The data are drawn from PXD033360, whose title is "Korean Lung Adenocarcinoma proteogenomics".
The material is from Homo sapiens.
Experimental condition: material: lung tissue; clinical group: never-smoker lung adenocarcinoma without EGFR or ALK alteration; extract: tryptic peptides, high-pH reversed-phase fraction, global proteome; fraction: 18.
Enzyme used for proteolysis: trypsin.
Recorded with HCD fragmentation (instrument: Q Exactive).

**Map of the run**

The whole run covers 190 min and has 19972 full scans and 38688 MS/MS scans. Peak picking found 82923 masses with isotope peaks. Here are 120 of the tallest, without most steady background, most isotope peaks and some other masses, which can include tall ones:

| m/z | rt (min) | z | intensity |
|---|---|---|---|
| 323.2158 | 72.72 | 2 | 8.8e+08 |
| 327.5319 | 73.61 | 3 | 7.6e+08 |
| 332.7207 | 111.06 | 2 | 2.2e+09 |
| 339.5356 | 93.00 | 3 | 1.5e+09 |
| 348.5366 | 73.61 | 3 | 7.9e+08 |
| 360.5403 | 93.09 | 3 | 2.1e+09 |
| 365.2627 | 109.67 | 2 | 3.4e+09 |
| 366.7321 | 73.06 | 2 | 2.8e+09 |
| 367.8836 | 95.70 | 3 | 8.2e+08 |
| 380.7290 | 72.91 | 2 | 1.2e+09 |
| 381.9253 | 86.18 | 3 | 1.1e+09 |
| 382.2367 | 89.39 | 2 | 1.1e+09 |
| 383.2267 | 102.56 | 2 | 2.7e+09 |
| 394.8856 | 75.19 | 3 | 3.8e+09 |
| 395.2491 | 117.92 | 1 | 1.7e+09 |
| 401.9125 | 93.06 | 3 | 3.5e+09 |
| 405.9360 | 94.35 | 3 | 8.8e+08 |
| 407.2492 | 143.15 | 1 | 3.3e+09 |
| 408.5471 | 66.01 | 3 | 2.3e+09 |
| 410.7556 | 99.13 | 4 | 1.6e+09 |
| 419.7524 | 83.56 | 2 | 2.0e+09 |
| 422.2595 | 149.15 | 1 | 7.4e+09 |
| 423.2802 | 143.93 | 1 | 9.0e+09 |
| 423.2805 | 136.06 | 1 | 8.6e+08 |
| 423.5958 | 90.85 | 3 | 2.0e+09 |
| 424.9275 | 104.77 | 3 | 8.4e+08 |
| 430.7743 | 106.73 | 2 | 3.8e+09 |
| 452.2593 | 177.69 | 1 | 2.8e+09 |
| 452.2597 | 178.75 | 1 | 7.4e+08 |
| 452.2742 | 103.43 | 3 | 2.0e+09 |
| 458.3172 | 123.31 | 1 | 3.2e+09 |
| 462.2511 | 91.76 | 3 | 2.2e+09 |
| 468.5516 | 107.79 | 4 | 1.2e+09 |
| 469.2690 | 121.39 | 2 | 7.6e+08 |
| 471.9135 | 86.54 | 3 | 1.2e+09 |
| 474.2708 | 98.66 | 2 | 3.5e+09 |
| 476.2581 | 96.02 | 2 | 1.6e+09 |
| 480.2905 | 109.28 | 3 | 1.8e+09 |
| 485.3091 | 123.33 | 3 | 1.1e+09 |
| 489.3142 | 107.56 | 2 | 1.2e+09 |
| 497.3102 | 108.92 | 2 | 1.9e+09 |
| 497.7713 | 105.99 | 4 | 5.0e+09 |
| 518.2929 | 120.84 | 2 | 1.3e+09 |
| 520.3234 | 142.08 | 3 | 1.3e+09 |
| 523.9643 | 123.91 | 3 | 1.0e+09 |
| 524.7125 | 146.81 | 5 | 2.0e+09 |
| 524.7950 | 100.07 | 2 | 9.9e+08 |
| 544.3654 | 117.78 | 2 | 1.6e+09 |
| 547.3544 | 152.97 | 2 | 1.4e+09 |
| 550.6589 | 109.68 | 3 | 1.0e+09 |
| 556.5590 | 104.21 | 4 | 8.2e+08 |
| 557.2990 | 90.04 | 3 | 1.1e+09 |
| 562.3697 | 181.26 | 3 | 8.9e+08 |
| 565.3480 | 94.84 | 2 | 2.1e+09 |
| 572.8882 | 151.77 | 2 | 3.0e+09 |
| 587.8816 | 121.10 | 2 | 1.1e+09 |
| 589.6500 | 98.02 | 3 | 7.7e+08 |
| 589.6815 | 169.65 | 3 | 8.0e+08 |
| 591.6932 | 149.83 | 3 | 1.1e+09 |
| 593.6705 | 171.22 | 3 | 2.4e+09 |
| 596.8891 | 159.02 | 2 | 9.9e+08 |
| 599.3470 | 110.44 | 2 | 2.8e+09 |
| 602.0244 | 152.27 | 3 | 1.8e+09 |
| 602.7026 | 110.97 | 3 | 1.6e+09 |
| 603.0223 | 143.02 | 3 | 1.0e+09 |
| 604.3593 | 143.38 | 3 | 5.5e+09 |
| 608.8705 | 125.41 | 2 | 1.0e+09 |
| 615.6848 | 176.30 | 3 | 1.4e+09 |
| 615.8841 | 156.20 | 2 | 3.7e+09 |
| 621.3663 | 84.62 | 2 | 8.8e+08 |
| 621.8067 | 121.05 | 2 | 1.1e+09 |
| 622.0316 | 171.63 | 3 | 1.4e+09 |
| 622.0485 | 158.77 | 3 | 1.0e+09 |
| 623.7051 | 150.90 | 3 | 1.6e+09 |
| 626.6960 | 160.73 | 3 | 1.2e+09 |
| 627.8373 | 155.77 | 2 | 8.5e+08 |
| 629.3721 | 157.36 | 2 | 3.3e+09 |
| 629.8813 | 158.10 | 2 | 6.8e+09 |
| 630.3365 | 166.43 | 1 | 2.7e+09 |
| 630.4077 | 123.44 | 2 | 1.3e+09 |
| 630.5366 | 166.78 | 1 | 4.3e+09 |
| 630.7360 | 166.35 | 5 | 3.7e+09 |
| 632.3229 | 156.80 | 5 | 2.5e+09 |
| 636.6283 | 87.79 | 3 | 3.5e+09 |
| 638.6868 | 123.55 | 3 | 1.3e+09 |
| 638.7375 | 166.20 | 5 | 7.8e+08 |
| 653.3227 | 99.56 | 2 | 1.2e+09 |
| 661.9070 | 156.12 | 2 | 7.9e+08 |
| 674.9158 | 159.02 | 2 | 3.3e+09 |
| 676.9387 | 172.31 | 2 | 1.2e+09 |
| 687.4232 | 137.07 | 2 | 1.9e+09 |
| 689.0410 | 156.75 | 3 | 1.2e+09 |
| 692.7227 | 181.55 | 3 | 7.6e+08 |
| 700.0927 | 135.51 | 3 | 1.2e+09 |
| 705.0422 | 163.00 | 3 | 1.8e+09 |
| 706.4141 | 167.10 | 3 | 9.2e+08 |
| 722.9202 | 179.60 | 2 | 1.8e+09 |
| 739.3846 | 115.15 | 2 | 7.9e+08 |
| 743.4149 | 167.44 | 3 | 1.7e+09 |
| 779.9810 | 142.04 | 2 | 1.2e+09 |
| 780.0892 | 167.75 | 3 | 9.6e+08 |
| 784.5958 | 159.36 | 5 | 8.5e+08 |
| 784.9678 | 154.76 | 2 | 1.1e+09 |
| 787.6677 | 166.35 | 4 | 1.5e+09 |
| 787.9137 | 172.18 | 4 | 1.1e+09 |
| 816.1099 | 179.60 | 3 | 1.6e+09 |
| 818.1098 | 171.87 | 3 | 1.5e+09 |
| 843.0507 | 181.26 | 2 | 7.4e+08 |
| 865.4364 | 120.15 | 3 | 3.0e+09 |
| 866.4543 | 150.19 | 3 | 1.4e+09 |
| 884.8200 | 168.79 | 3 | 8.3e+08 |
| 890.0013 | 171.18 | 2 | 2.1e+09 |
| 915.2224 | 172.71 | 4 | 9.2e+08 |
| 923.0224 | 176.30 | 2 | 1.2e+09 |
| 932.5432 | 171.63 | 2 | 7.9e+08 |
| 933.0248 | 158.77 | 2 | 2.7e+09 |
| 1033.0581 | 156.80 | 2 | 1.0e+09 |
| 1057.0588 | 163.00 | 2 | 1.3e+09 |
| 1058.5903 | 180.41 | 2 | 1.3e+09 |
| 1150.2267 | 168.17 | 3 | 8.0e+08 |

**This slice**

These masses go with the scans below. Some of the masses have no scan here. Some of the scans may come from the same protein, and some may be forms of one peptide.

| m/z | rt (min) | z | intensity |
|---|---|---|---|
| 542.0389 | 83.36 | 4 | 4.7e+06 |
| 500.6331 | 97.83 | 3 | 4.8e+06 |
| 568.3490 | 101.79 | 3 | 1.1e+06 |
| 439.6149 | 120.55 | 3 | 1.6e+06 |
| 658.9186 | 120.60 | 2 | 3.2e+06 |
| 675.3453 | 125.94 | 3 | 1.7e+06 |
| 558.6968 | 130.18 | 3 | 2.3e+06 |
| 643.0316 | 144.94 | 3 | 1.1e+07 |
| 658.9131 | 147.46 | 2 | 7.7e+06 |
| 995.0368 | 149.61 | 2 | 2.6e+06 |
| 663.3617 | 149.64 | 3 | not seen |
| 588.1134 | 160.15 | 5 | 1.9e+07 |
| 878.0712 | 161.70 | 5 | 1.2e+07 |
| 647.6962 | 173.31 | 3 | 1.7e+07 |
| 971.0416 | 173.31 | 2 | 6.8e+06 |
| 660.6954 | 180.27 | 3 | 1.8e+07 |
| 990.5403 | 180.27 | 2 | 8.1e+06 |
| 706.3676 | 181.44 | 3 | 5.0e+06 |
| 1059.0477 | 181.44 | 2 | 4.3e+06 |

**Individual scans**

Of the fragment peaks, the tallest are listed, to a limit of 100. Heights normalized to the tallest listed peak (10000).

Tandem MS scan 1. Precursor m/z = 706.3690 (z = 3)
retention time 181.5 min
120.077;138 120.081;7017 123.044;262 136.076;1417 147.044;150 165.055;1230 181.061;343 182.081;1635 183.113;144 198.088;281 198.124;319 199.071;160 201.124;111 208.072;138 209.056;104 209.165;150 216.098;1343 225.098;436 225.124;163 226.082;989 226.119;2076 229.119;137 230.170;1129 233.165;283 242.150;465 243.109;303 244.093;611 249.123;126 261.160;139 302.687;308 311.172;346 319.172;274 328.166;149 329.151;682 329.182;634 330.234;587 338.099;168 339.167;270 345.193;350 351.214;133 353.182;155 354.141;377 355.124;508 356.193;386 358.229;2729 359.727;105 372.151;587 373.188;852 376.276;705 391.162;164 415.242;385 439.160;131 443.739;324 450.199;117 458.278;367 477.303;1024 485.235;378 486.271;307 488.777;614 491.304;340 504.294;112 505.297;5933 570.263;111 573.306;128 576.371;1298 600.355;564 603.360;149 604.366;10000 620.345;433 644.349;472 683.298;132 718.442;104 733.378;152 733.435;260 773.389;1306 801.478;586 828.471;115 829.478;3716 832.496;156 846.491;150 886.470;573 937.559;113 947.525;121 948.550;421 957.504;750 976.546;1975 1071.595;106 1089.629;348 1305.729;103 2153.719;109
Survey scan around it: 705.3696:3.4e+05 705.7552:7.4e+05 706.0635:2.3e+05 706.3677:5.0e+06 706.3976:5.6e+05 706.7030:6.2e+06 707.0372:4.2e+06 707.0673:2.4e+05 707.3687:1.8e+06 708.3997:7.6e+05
Assignment: [+229.1629]-QFVPQFISQLQNEFY
Reliability: 99%
Peak annotations: immonium F 120.081; immonium Y 136.076; y1 182.081; int. IS-H2O 183.113; int. SQ-H2O 198.088; int. PQ-CO 198.124; int. IS 201.124; int. SQ 216.098; int. NE-H2O 226.082; int. PQ 226.119; intact tag 230.170; int. FI-CO 233.165; int. QL 242.150; int. QN 243.109; int. NE 244.093; int. FI 261.160; int. ISQ-H2O 311.172; y2 329.151; int. ISQ 329.182; a1 330.234; int. QNE-H2O 354.141; int. LQN 356.193; b1 358.229; int. QNE 372.151; int. PQF 373.188; int. NEF 391.162; a2 477.303; int. LQNE 485.235; int. PQFI 486.271; b2 505.297; int. PQFIS 573.306; a3 576.371; b3 604.366; a5 801.478; b5 829.478; a6 948.550; b6 976.546; b7 1089.629

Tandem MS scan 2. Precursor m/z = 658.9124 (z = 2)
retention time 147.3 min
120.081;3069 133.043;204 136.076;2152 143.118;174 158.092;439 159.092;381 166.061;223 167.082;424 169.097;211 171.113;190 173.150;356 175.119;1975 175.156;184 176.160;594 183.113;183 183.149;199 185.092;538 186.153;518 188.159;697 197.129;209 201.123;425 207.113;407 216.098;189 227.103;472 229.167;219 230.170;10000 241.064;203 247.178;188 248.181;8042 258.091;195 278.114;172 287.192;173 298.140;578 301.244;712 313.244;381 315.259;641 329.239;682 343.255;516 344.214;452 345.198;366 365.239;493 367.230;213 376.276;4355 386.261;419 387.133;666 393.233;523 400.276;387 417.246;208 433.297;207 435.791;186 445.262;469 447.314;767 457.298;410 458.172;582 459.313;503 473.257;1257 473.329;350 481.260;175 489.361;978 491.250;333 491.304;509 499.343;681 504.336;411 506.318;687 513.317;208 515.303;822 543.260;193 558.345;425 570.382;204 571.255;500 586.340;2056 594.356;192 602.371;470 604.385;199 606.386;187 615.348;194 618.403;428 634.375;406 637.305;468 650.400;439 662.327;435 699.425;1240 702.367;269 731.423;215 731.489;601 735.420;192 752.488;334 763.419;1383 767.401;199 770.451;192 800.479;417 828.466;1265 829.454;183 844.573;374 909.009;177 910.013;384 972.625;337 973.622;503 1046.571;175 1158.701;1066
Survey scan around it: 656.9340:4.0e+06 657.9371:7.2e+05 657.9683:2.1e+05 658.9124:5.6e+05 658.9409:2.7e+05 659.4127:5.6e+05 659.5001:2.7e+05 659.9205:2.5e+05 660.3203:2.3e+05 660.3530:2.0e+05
Assignment: [+229.1629]-NEILELK[+229.1629]
Reliability: 60%
Alternative assignments: [+229.1629]-NELLEIK[+229.1629], probability 35%
Peak annotations for the first candidate: intact tag 230.170; b1 344.214; y1 376.276; a2 445.262; b2 473.257; y2 489.361; a3 558.345; b3 586.340; y3 618.403; precursor-NH3^2 650.400; b4 699.425; y4 731.489; b5 828.466; y5 844.573; y6 973.622

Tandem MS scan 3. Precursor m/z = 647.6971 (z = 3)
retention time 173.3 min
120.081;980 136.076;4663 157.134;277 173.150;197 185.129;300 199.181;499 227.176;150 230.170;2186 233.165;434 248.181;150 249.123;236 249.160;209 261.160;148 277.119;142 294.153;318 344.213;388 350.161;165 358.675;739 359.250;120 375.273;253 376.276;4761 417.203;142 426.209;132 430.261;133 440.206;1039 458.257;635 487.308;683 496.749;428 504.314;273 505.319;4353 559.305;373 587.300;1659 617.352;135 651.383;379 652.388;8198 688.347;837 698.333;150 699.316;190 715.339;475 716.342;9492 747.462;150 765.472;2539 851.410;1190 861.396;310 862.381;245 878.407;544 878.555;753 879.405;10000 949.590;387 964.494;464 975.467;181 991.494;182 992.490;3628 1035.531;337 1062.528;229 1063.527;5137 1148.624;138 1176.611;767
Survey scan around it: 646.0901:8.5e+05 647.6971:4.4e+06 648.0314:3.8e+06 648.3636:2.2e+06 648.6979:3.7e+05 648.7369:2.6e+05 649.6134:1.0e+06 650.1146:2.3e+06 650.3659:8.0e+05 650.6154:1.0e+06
Assignment: [+229.1629]-NNEEYLALIFEK[+229.1629]
Reliability: 99%
Peak annotations: immonium F 120.081; immonium Y 136.076; int. LA-CO 157.134; int. LA 185.129; int. LI-CO 199.181; int. LI 227.176; intact tag 230.170; int. IF-CO 233.165; int. FE-CO 249.123; int. IF 261.160; int. FE 277.119; b1 344.213; y1-NH3 359.250; y1 376.276; a2 430.261; b2 458.257; y2-H2O 487.308; y2 505.319; a3 559.305; b3 587.300; y3 652.388; a4 688.347; b4-H2O 698.333; b4-NH3 699.316; b4 716.342; y4-H2O 747.462; y4 765.472; a5 851.410; b5-H2O 861.396; b5-NH3 862.381; y5 878.555; b5 879.405; y6 949.590; a6 964.494; b6-NH3 975.467; b6 992.490; a7 1035.531; b7 1063.527; a8 1148.624; b8 1176.611

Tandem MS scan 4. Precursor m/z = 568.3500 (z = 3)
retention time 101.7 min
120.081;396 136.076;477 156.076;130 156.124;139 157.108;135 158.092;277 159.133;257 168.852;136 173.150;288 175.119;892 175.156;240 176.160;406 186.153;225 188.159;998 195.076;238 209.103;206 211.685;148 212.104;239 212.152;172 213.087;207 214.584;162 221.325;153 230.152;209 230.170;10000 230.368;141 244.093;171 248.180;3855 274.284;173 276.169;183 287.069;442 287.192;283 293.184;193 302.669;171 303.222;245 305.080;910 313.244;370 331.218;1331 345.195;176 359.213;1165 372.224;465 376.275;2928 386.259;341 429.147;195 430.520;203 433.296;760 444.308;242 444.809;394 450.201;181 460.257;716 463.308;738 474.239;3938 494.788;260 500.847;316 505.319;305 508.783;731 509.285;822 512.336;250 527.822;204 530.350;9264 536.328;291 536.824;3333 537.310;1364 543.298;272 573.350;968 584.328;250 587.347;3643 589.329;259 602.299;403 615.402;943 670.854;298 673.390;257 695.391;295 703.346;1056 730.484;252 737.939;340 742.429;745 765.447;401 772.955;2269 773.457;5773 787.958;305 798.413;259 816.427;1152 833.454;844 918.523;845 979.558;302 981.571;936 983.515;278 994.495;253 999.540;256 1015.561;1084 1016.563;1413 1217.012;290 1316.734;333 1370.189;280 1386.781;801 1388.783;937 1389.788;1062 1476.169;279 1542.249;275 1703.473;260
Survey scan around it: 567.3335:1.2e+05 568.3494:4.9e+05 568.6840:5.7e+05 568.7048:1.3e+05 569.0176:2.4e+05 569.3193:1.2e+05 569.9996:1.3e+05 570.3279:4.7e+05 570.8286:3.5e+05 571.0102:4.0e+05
Assignment: [+229.1629]-EDQTLK[+229.1629]PGK[+229.1629]
Reliability: 99%
Peak annotations: intact tag 230.170; a1 331.218; b1 359.213; y1 376.275; y2 433.296; y4^2 444.308; b2 474.239; y5^2 500.847; y3-H2O 512.336; y3 530.350; b6^2 587.347; b3 602.299; y7^2 615.402; b4 703.346; b5-H2O 798.413; b5 816.427

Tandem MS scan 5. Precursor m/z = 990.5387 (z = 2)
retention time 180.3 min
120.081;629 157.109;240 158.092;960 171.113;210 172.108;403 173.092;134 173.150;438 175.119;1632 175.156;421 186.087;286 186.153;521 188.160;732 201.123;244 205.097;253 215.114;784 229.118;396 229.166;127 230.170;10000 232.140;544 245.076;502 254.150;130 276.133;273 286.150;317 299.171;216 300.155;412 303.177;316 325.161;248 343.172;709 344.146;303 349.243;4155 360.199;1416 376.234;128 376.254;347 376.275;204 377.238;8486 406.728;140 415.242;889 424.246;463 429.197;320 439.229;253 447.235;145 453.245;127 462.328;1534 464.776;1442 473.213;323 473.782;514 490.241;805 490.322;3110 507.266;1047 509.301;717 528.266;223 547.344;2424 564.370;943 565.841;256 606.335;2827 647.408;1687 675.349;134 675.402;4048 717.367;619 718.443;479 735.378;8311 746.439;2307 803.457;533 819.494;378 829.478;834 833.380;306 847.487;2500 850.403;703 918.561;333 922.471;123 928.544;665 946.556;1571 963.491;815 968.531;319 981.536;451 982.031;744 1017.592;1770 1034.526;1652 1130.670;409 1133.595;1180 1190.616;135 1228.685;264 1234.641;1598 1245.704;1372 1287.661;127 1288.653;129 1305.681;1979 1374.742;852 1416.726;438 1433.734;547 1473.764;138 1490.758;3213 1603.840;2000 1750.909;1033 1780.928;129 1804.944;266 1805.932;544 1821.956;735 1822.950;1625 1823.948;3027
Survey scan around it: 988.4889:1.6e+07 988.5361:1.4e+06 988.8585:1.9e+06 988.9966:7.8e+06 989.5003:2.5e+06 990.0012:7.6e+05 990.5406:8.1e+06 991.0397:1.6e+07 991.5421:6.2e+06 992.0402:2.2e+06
Assignment: [+229.1629]-FLGQATVALDEVFGAGR
Reliability: 99%
Peak annotations: immonium F 120.081; y1-H2O 157.109; y1-NH3 158.092; int. LG 171.113; int. AT 173.092; y1 175.119; int. GQ 186.087; int. TV 201.123; int. FG 205.097; y2-NH3 215.114; int. LD 229.118; intact tag 230.170; y2 232.140; int. DE 245.076; int. FGA 276.133; y3-NH3 286.150; int. LGQ 299.171; int. ALD 300.155; y3 303.177; y4-NH3 343.172; int. DEV 344.146; a1 349.243; y4 360.199; b1 377.238; int. ALDE 429.197; a2 462.328; y5-NH3 490.241; b2 490.322; y5 507.266; b3 547.344; y6 606.335; a4 647.408; b4 675.402; y14^2 717.367; a5 718.443; y7 735.378; b5 746.439; a6 819.494; b6-H2O 829.478; y8-NH3 833.380; b6 847.487; y8 850.403; a7 918.561; b7-H2O 928.544; b7 946.556; y9 963.491; precursor-H2O^2 981.536; precursor-NH3^2 982.031; b8 1017.592; y10 1034.526; b9 1130.670; y11 1133.595; b10-NH3 1228.685; y12 1234.641; b10 1245.704; y13-H2O 1287.661; y13-NH3 1288.653; y13 1305.681; b11 1374.742; y14 1433.734; y15 1490.758; y16 1603.840

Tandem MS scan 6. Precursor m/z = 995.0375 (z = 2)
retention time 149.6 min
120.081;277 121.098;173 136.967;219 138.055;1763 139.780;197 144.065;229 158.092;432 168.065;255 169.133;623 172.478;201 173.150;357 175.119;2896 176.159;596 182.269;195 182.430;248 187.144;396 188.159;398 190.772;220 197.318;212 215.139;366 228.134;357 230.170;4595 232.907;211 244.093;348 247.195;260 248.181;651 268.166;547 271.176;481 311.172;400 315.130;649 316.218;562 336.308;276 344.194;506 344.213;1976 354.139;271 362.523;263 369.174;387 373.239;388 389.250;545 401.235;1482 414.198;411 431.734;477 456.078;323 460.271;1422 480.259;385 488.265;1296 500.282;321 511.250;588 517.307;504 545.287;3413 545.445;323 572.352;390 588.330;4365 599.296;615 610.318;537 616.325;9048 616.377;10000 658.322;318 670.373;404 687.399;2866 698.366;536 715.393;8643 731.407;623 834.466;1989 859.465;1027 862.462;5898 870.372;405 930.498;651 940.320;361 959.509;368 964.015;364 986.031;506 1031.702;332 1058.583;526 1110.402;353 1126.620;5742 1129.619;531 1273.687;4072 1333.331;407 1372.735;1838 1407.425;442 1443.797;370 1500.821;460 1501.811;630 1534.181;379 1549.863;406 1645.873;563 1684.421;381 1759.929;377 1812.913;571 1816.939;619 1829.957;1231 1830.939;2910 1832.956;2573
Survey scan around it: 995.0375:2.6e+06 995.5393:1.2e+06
Assignment: [+229.1629]-NGSGAVFPVAGADVQTLR selected as M+1
Reliability: 90%
Peak annotations: immonium F 120.081; y1-NH3 158.092; y1 175.119; int. TL-CO 187.144; int. TL 215.139; int. VQ 228.134; intact tag 230.170; int. GAD 244.093; int. PVA 268.166; y2-NH3 271.176; int. AGAD 315.130; a1 316.218; int. VFP 344.194; b1 344.213; a2 373.239; y3 389.250; b2 401.235; int. ADVQ 414.198; a3 460.271; b3 488.265; y4-NH3 500.282; int. PVAGAD 511.250; y4 517.307; b4 545.287; a5 588.330; b5-NH3 599.296; b5 616.325; y5 616.377; a6 687.399; b6-NH3 698.366; b6 715.393; y6 731.407; a7 834.466; y8 859.465; b7 862.462; y9 930.498; b8 959.509; precursor-NH3^2 986.031; b9 1058.583; y11 1126.620; b10 1129.619; y12 1273.687; y14 1443.797; y15 1500.821; y15+i 1501.811

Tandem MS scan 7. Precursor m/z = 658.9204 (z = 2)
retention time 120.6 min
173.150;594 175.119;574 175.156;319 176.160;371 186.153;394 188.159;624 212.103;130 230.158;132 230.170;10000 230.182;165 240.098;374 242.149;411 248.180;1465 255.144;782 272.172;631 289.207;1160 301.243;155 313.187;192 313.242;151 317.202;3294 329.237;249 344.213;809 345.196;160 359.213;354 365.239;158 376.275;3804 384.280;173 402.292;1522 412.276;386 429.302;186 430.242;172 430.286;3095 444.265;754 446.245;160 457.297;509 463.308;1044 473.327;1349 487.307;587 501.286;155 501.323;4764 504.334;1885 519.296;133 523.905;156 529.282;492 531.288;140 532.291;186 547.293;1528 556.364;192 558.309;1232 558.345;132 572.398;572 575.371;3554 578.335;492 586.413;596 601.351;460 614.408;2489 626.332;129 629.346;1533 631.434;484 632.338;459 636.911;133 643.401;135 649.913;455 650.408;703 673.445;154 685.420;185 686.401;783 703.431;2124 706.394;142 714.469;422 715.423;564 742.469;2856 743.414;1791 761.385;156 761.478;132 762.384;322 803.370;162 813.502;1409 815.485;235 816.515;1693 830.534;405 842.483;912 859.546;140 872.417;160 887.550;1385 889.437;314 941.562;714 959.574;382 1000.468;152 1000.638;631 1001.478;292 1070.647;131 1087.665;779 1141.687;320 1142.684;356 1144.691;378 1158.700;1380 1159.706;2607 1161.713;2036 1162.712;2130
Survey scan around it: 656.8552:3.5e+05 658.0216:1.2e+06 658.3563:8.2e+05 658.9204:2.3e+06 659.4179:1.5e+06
Assignment: [+229.1629]-SLALQAQK[+229.1629]
Reliability: 99%
Peak annotations: intact tag 230.170; int. LQ 242.149; a1 289.207; int. ALQ 313.187; b1 317.202; y1 376.275; a2 402.292; b2-H2O 412.276; b2 430.286; a3 473.327; y2-NH3 487.307; b3 501.323; y2 504.334; y3-NH3 558.345; y3 575.371; a4 586.413; b4 614.408; precursor-H2O^2 649.913; precursor-NH3^2 650.408; y4-H2O 685.420; y4-NH3 686.401; y4 703.431; a5 714.469; b5 742.469; b6 813.502; y5 816.515; y6 887.550; b7 941.562; y7 1000.638

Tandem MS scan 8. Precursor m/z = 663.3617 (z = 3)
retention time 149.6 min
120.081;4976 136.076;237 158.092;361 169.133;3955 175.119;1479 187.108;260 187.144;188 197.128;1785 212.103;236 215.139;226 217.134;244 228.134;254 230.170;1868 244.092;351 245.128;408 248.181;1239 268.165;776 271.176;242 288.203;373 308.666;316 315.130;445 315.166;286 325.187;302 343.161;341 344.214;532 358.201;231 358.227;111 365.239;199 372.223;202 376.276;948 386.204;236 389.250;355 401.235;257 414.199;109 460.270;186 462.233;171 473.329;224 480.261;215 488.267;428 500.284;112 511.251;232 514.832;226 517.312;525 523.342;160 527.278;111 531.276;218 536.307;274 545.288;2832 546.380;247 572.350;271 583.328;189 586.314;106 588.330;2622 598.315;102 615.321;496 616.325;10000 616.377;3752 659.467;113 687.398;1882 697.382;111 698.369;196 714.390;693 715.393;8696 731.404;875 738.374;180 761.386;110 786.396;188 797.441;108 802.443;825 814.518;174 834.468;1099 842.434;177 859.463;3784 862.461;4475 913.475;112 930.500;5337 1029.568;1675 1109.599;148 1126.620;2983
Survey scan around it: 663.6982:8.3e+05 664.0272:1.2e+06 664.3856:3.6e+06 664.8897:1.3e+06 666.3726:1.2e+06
Assignment: [+229.1629]-NGSGAVFPVAGADVQTLR
Reliability: 99%
Peak annotations: immonium F 120.081; y1-NH3 158.092; int. PV-CO 169.133; y1 175.119; int. TL-CO 187.144; int. PV 197.128; int. TL 215.139; int. FP-CO 217.134; int. VQ 228.134; intact tag 230.170; int. GAD 244.092; int. FP 245.128; int. PVA 268.165; y2-NH3 271.176; y2 288.203; int. AGAD 315.130; int. SGAV 315.166; int. PVAG 325.187; int. DVQ 343.161; b1 344.214; y3-NH3 372.223; y3 389.250; b2 401.235; int. ADVQ 414.199; a3 460.270; b3 488.267; y4-NH3 500.284; int. PVAGAD 511.251; y4 517.312; b4-H2O 527.278; b4 545.288; a5 588.330; b5-H2O 598.315; b5 616.325; y5 616.377; a6 687.398; b6-H2O 697.382; b6-NH3 698.369; b6 715.393; y6 731.404; y7 802.443; a7 834.468; y8-NH3 842.434; y8 859.463; b7 862.461; y9-NH3 913.475; y9 930.500; y10 1029.568; y11-NH3 1109.599; y11 1126.620

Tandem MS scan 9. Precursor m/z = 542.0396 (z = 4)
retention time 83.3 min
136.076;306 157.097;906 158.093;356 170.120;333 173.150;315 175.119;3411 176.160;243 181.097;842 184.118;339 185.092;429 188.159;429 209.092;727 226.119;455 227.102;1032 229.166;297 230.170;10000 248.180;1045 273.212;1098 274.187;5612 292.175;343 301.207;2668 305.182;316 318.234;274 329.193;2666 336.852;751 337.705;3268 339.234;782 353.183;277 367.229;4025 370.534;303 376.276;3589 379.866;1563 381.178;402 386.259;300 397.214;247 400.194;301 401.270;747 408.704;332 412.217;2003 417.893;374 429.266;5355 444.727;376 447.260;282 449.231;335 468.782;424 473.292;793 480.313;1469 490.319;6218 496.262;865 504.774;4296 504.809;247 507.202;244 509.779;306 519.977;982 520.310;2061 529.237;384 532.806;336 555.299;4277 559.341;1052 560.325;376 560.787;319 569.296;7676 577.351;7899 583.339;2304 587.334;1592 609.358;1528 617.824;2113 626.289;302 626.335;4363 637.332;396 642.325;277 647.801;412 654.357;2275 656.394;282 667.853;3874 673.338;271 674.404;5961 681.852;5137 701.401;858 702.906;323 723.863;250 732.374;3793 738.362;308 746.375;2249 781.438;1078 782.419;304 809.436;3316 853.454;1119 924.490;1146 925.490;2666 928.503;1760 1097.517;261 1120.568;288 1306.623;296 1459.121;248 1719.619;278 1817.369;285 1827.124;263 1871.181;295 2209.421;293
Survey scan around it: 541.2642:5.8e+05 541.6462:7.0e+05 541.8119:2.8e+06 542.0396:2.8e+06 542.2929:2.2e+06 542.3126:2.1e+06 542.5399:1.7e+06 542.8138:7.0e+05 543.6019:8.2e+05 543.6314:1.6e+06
Assignment: [+229.1629]-HLEQRDEPQEPSNK[+229.1629]
Reliability: 99%
Peak annotations: int. PS-CO 157.097; b1^2 184.118; int. PS 185.092; int. EP-H2O 209.092; int. PQ 226.119; int. EP 227.102; intact tag 230.170; b3^2 305.182; y4-NH3^2 329.193; b6^3 336.852; y4^2 337.705; a1 339.234; b1 367.229; y1 376.276; b7^3 379.866; int. QRD 400.194; b8^3 412.217; b5^2 447.260; y2-NH3 473.292; b2 480.313; y2 490.319; b6-NH3^2 496.262; b6^2 504.774; int. EQRD 529.237; y3-H2O 559.341; y3-NH3 560.325; b7-NH3^2 560.787; b7^2 569.296; y3 577.351; b3 609.358; b8^2 617.824; y4-H2O 656.394; b9-NH3^2 673.338; y4 674.404; b9^2 681.852; b10^2 746.375; b7-NH3 1120.568
Probably mixed in: [+229.1629]-AQPGPEVR (2+, m/z 541.81): y1 175.119; y2 274.187; b2 429.266; b4 583.339; y6 654.357; y7 782.419; b6 809.436

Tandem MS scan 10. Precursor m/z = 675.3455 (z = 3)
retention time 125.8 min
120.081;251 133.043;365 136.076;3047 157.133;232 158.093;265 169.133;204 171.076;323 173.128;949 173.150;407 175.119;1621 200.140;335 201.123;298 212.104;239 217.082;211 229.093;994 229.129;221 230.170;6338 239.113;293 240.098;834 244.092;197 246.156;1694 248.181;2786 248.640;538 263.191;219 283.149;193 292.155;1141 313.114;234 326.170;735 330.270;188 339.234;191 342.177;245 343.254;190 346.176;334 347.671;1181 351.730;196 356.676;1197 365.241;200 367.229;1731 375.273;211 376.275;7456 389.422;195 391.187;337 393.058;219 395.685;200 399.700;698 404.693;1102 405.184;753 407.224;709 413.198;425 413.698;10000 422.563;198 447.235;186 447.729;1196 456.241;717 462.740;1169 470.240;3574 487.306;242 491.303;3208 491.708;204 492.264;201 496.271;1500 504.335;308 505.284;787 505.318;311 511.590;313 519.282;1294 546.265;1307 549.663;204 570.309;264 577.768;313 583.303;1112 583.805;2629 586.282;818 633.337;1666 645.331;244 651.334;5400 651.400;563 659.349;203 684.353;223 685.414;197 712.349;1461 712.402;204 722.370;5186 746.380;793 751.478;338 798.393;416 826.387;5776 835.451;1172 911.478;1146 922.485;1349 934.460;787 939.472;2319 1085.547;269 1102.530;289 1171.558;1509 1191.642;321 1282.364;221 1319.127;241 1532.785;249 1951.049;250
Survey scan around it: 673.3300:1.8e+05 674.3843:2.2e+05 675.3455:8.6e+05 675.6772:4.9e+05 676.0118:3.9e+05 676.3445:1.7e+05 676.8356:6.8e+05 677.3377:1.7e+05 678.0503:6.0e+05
Assignment: [+229.1629]-HESENLYSIAC[+57.0215]DK[+229.1629]
Reliability: 99%
Peak annotations: immonium C(cam) 133.043; immonium Y 136.076; int. SI-CO 173.128; int. SI 201.123; int. ES 217.082; intact tag 230.170; int. EN 244.092; y2^2 246.156; b2^2 248.640; b3-H2O^2 283.149; b3^2 292.155; y3^2 326.170; a1 339.234; b4-H2O^2 347.671; b4^2 356.676; b1 367.229; y1 376.275; b5-H2O^2 404.693; b5-NH3^2 405.184; b5^2 413.698; b6^2 470.240; y2 491.303; b2 496.271; b3 583.303; b8-H2O^2 586.282; y3 651.334; a4 684.353; b4 712.349; y4 722.370; a5 798.393; b5 826.387; y5 835.451; a6 911.478; y6 922.485; b6 939.472; y7 1085.547; b7 1102.530; b8-H2O 1171.558

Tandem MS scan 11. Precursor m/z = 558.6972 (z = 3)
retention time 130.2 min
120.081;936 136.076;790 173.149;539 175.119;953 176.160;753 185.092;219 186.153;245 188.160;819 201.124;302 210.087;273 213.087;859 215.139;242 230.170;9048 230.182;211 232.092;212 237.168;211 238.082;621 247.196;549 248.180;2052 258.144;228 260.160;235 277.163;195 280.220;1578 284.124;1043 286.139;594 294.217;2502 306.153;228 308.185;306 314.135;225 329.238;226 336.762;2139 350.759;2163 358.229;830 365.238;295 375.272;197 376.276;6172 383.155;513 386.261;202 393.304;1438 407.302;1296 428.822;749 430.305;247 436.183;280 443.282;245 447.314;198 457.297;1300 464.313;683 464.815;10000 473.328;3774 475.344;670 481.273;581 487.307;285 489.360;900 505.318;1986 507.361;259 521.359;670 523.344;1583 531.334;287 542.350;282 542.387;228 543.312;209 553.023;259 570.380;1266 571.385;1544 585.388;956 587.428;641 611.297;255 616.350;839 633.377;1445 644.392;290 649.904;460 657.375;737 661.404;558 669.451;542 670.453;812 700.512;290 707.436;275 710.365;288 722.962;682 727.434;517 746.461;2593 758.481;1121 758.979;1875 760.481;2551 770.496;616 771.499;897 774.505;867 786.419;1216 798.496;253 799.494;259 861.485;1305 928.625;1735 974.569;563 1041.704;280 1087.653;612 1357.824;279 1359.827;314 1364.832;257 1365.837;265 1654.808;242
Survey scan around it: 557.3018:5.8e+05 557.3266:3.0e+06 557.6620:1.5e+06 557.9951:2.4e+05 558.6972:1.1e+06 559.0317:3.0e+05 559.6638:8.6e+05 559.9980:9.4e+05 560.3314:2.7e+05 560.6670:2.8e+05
Assignment: [+229.1629]-K[+229.1629]IIDIQEK[+229.1629]
Reliability: 60%
Alternative assignments: [+229.1629]-K[+229.1629]LIDIQEK[+229.1629], probability 35%
Peak annotations for the first candidate: intact tag 230.170; b1^2 294.217; y3-H2O^2 308.185; b2^2 350.759; y1 376.276; b3^2 407.302; b4^2 464.815; y2-H2O 487.307; y2 505.318; b5^2 521.359; precursor-NH3^3 553.023; b6^2 585.388; b1 587.428; y3-NH3 616.350; y3 633.377; b7^2 649.904; b2 700.512; y4 746.461; y5 861.485; b4 928.625; y6 974.569; b5 1041.704; y7 1087.653

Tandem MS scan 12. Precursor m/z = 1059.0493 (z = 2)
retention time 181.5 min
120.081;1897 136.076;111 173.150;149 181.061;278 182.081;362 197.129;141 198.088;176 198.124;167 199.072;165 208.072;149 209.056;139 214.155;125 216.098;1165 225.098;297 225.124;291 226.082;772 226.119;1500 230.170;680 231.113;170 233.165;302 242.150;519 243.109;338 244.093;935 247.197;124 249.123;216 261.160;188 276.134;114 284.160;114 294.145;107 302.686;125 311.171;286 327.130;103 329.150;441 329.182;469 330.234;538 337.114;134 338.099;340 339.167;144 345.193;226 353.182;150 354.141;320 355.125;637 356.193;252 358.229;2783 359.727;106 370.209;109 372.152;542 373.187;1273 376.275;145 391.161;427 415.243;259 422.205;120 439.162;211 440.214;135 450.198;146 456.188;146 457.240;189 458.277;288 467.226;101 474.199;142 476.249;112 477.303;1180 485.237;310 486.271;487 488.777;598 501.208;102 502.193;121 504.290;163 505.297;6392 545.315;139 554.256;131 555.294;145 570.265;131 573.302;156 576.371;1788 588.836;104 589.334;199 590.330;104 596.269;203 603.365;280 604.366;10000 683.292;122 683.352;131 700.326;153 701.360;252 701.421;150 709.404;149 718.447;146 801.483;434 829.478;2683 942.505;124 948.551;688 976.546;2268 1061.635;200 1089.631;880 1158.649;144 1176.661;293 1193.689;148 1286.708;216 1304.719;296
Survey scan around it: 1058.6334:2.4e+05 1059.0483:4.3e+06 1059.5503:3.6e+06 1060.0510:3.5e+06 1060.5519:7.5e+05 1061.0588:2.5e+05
Same neutral mass as scan 1, at another charge and at about the same time. Recurring here: that scan's b1, b2, b3, b5, b6, b7, y1 and y2.
Assignment: [+229.1629]-QFVPQFISQLQNEFY
Reliability: 99%
Peak annotations: immonium F 120.081; immonium Y 136.076; y1 182.081; int. VP 197.129; int. SQ-H2O 198.088; int. PQ-CO 198.124; int. QL-CO 214.155; int. SQ 216.098; int. NE-H2O 226.082; int. PQ 226.119; intact tag 230.170; int. FI-CO 233.165; int. QL 242.150; int. QN 243.109; int. NE 244.093; int. FI 261.160; int. QF 276.134; int. ISQ-H2O 311.171; y2 329.150; int. ISQ 329.182; a1 330.234; int. QNE-H2O 354.141; int. LQN 356.193; b1 358.229; int. QLQ 370.209; int. QNE 372.152; int. PQF 373.187; int. NEF 391.161; int. SQLQ 457.240; int. QFIS 476.249; a2 477.303; int. LQNE 485.237; int. PQFI 486.271; b2 505.297; int. PQFIS 573.302; a3 576.371; b3 604.366; int. PQFISQ 701.360; b4 701.421; a5 801.483; b5 829.478; a6 948.551; b6 976.546; a7 1061.635; b7 1089.631; b8-H2O 1158.649; b8 1176.661; b9-H2O 1286.708; b9 1304.719

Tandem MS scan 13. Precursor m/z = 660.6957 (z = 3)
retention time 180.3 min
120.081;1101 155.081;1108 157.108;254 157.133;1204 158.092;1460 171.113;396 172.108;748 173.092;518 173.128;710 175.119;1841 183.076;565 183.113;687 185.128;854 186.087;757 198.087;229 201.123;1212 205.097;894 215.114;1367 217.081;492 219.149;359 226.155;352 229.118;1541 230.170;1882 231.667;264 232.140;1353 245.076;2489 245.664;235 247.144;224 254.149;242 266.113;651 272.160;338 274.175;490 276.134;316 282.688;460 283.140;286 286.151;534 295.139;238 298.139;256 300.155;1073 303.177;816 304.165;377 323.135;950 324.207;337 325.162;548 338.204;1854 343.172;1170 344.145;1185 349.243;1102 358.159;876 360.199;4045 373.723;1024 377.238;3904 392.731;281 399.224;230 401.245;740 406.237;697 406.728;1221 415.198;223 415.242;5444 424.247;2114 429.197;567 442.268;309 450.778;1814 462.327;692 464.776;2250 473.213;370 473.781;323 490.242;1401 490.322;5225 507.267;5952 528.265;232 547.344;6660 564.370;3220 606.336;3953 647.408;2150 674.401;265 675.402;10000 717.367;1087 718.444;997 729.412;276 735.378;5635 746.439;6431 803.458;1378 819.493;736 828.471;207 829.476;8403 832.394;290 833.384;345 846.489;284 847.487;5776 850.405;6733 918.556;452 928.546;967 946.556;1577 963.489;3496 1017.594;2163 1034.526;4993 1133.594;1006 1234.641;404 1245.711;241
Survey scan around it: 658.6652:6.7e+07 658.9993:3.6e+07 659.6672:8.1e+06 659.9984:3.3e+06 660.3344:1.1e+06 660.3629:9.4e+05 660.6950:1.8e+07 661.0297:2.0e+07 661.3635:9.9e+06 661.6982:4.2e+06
The same neutral mass as scan 5, at another charge and at about the same time. The peaks in common include that scan's y6, y7, y8, y9, y10, y11, y12 and y14^2.
Assignment: [+229.1629]-FLGQATVALDEVFGAGR
Reliability: 99%
Peak annotations: immonium F 120.081; int. AT-H2O 155.081; y1-H2O 157.108; int. AL-CO 157.133; y1-NH3 158.092; int. LG 171.113; int. AT 173.092; int. TV-CO 173.128; y1 175.119; int. TV-H2O 183.113; int. AL 185.128; int. GQ 186.087; int. TV 201.123; int. FG 205.097; y2-NH3 215.114; int. DE-CO 217.081; int. VF-CO 219.149; int. LD 229.118; intact tag 230.170; y2 232.140; int. DE 245.076; int. VF 247.144; int. ATV-H2O 254.149; int. ATV 272.160; int. FGA 276.134; y3-NH3 286.151; int. ALD 300.155; y3 303.177; int. VFG 304.165; y4-NH3 343.172; int. DEV 344.145; a1 349.243; int. LDE 358.159; y4 360.199; b1 377.238; int. VALD 399.224; int. ALDE 429.197; a2 462.327; y5-NH3 490.242; b2 490.322; y5 507.267; b3 547.344; y6 606.336; a4 647.408; b4 675.402; y14^2 717.367; a5 718.444; b5-NH3 729.412; y7 735.378; b5 746.439; a6 819.493; b6-H2O 829.476; y8-H2O 832.394; y8-NH3 833.384; b6 847.487; y8 850.405; a7 918.556; b7-H2O 928.546; b7 946.556; y9 963.489; b8 1017.594; y10 1034.526; y11 1133.594; y12 1234.641; b10 1245.711

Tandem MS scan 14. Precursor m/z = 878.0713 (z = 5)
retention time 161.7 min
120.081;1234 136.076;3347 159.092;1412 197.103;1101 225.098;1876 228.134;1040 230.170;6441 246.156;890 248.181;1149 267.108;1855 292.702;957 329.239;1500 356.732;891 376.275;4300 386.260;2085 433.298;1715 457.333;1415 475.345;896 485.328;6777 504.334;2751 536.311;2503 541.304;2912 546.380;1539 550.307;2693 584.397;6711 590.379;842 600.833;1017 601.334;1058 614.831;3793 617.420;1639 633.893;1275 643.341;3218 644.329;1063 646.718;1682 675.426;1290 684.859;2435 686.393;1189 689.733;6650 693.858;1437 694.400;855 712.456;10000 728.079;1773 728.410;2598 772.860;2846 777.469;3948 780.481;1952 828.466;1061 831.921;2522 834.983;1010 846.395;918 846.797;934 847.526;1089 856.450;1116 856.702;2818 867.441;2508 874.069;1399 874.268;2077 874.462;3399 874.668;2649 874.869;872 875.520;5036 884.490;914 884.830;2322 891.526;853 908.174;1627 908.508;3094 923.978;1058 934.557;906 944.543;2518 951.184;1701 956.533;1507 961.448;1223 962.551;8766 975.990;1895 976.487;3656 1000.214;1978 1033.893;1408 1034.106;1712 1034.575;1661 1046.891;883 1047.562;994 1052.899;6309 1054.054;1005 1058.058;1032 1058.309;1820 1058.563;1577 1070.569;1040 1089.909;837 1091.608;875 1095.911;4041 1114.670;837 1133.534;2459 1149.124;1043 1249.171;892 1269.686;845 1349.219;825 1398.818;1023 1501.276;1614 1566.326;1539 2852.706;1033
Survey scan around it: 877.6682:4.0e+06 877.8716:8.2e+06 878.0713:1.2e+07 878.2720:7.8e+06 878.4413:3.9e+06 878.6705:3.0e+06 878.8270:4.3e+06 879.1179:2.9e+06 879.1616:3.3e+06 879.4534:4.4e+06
Assignment: [+229.1629]-VGVVQYSHEGTFEAIQLDDERIDSLSSFK[+229.1629]EAVK[+229.1629] selected as M+2
Reliability: 98%
Peak annotations: immonium F 120.081; immonium Y 136.076; int. SH-CO 197.103; int. SH 225.098; int. VQ 228.134; intact tag 230.170; int. HE 267.108; b1 329.239; y1 376.275; b2 386.260; a3 457.333; y2 475.345; b3 485.328; b8-H2O^2 541.304; y3 546.380; b8^2 550.307; b4 584.397; y6^2 590.379; b9^2 614.831; y7^2 633.893; b10^2 643.341; y13^3 646.718; y4 675.426; b11-H2O^2 684.859; y14^3 689.733; b11^2 693.858; b5 712.456; y15^3 728.079; y15^3+i 728.410; y10^2 777.469; b13^2 831.921; y11^2 834.983; y18^3 846.797; a6 847.526; b14^2 867.441; precursor-H2O^5 874.069; precursor-NH3^5 874.268; precursor-NH3^5+i 874.462; precursor-NH3^5+2i 874.668; precursor-NH3^5+3i 874.869; b6 875.520; y19^3 884.490; y19^3+i 884.830; y12^2 891.526; y20^3 908.174; y20^3+i 908.508; b15^2 923.978; a7 934.557; b7-H2O 944.543; y21^3 951.184; b7 962.551; y22^3 1000.214; y23^3 1033.893; y14^2 1034.106; y24^3 1052.899; y15^2 1091.608; y25^3 1095.911; y16^2 1149.124; y18^2 1269.686

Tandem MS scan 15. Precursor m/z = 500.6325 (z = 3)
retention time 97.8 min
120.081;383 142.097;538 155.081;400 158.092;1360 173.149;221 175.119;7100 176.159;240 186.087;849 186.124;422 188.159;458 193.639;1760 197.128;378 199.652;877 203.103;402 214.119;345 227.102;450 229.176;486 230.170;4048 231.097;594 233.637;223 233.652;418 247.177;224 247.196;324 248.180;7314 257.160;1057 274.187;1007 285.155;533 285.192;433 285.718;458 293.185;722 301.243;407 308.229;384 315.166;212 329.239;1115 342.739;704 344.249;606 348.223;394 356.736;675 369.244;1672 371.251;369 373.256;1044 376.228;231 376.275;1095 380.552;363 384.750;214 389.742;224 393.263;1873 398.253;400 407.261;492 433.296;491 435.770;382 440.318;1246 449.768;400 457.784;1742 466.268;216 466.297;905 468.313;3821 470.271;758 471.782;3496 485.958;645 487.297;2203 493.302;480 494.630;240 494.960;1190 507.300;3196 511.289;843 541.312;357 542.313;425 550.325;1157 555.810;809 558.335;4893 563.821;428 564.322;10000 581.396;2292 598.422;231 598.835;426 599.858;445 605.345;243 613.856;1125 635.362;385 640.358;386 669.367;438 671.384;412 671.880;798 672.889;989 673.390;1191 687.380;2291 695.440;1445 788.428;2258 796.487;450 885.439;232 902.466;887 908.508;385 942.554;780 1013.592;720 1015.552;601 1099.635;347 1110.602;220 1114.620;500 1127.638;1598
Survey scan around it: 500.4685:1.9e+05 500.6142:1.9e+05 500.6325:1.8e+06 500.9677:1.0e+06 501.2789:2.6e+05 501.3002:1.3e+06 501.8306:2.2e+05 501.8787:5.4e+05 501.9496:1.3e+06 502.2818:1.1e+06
Assignment: [+229.1629]-RVLNTEANVVR
Reliability: 99%
Peak annotations: y1-NH3 158.092; y1 175.119; int. AN 186.087; int. NV-CO 186.124; b1^2 193.639; int. TE-CO 203.103; int. NV 214.119; intact tag 230.170; int. TE 231.097; y2-NH3 257.160; y2 274.187; int. ANV 285.155; b4-NH3^2 348.223; b4^2 356.736; y3 373.256; b5-H2O^2 398.253; b5^2 407.261; b2-NH3 468.313; y4-NH3 470.271; b6^2 471.782; y4 487.297; precursor-H2O^3 494.630; precursor-NH3^3 494.960; b7^2 507.300; y5-NH3 541.312; b8-NH3^2 555.810; y5 558.335; b8^2 564.322; b3-NH3 581.396; b3 598.422; b9-NH3^2 605.345; b9^2 613.856; y6-H2O 669.367; y6 687.380; b4-NH3 695.440; y7 788.428; b5-NH3 796.487; y8-NH3 885.439; y8 902.466; b6 942.554; b7 1013.592; y9 1015.552; a8 1099.635; b8-NH3 1110.602; y10 1114.620; b8 1127.638

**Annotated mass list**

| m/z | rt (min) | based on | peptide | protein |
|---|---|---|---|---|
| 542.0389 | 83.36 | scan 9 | [+229.1629]-HLEQRDEPQEPSNK[+229.1629] | TPR |
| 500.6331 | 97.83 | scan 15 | [+229.1629]-RVLNTEANVVR | QSOX1 |
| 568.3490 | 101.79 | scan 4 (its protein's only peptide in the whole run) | [+229.1629]-EDQTLK[+229.1629]PGK[+229.1629] | MIA (rests on one peptide) |
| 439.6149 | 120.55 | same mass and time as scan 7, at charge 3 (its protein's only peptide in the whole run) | [+229.1629]-SLALQAQK[+229.1629] | TNFAIP8L1 (or a close relative) (rests on one peptide) |
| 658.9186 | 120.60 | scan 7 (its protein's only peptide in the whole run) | [+229.1629]-SLALQAQK[+229.1629] | TNFAIP8L1 (or a close relative) (rests on one peptide) |
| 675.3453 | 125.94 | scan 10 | [+229.1629]-HESENLYSIAC[+57.0215]DK[+229.1629] | COL6A2 |
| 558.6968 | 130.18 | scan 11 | [+229.1629]-K[+229.1629]IIDIQEK[+229.1629] (I or L uncertain) | TPR (or a close relative) |
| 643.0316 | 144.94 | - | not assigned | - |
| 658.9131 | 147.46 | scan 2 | [+229.1629]-NEILELK[+229.1629] (I or L uncertain) | TPR (or a close relative) |
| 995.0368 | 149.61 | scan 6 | [+229.1629]-NGSGAVFPVAGADVQTLR selected as M+1 | QSOX1 |
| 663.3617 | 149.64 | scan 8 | [+229.1629]-NGSGAVFPVAGADVQTLR | QSOX1 |
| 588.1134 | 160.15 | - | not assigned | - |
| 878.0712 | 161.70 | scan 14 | [+229.1629]-VGVVQYSHEGTFEAIQLDDERIDSLSSFK[+229.1629]EAVK[+229.1629] selected as M+2 | COL6A2 |
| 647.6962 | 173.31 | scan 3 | [+229.1629]-NNEEYLALIFEK[+229.1629] | QSOX1 |
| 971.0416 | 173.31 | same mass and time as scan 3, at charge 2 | [+229.1629]-NNEEYLALIFEK[+229.1629] | QSOX1 |
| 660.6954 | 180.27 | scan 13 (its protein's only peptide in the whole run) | [+229.1629]-FLGQATVALDEVFGAGR | RAB11FIP5 (rests on one peptide) |
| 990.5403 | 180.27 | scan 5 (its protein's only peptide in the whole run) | [+229.1629]-FLGQATVALDEVFGAGR | RAB11FIP5 (rests on one peptide) |
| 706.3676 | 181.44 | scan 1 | [+229.1629]-QFVPQFISQLQNEFY | COL6A2 |
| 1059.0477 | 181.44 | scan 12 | [+229.1629]-QFVPQFISQLQNEFY | COL6A2 |

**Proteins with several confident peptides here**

- Scans 1, 10, 12 and 14: 3 peptides of Collagen alpha-2(VI) chain (COL6A2, P12110). These scans cover residues 72-86, 660-692 and 767-779 of its 1019 residues.
- Scans 2, 9 and 11: 3 peptides of Nucleoprotein TPR (TPR, P12270). These scans cover residues 217-223, 1420-1427 and 1624-1637 of its 2363 residues. 2 of the peptides could also come from a close relative.
- Scans 3, 6, 8 and 15: 3 peptides of Sulfhydryl oxidase 1 (QSOX1, O00391). These scans cover residues 130-147, 183-194 and 217-227 of its 747 residues.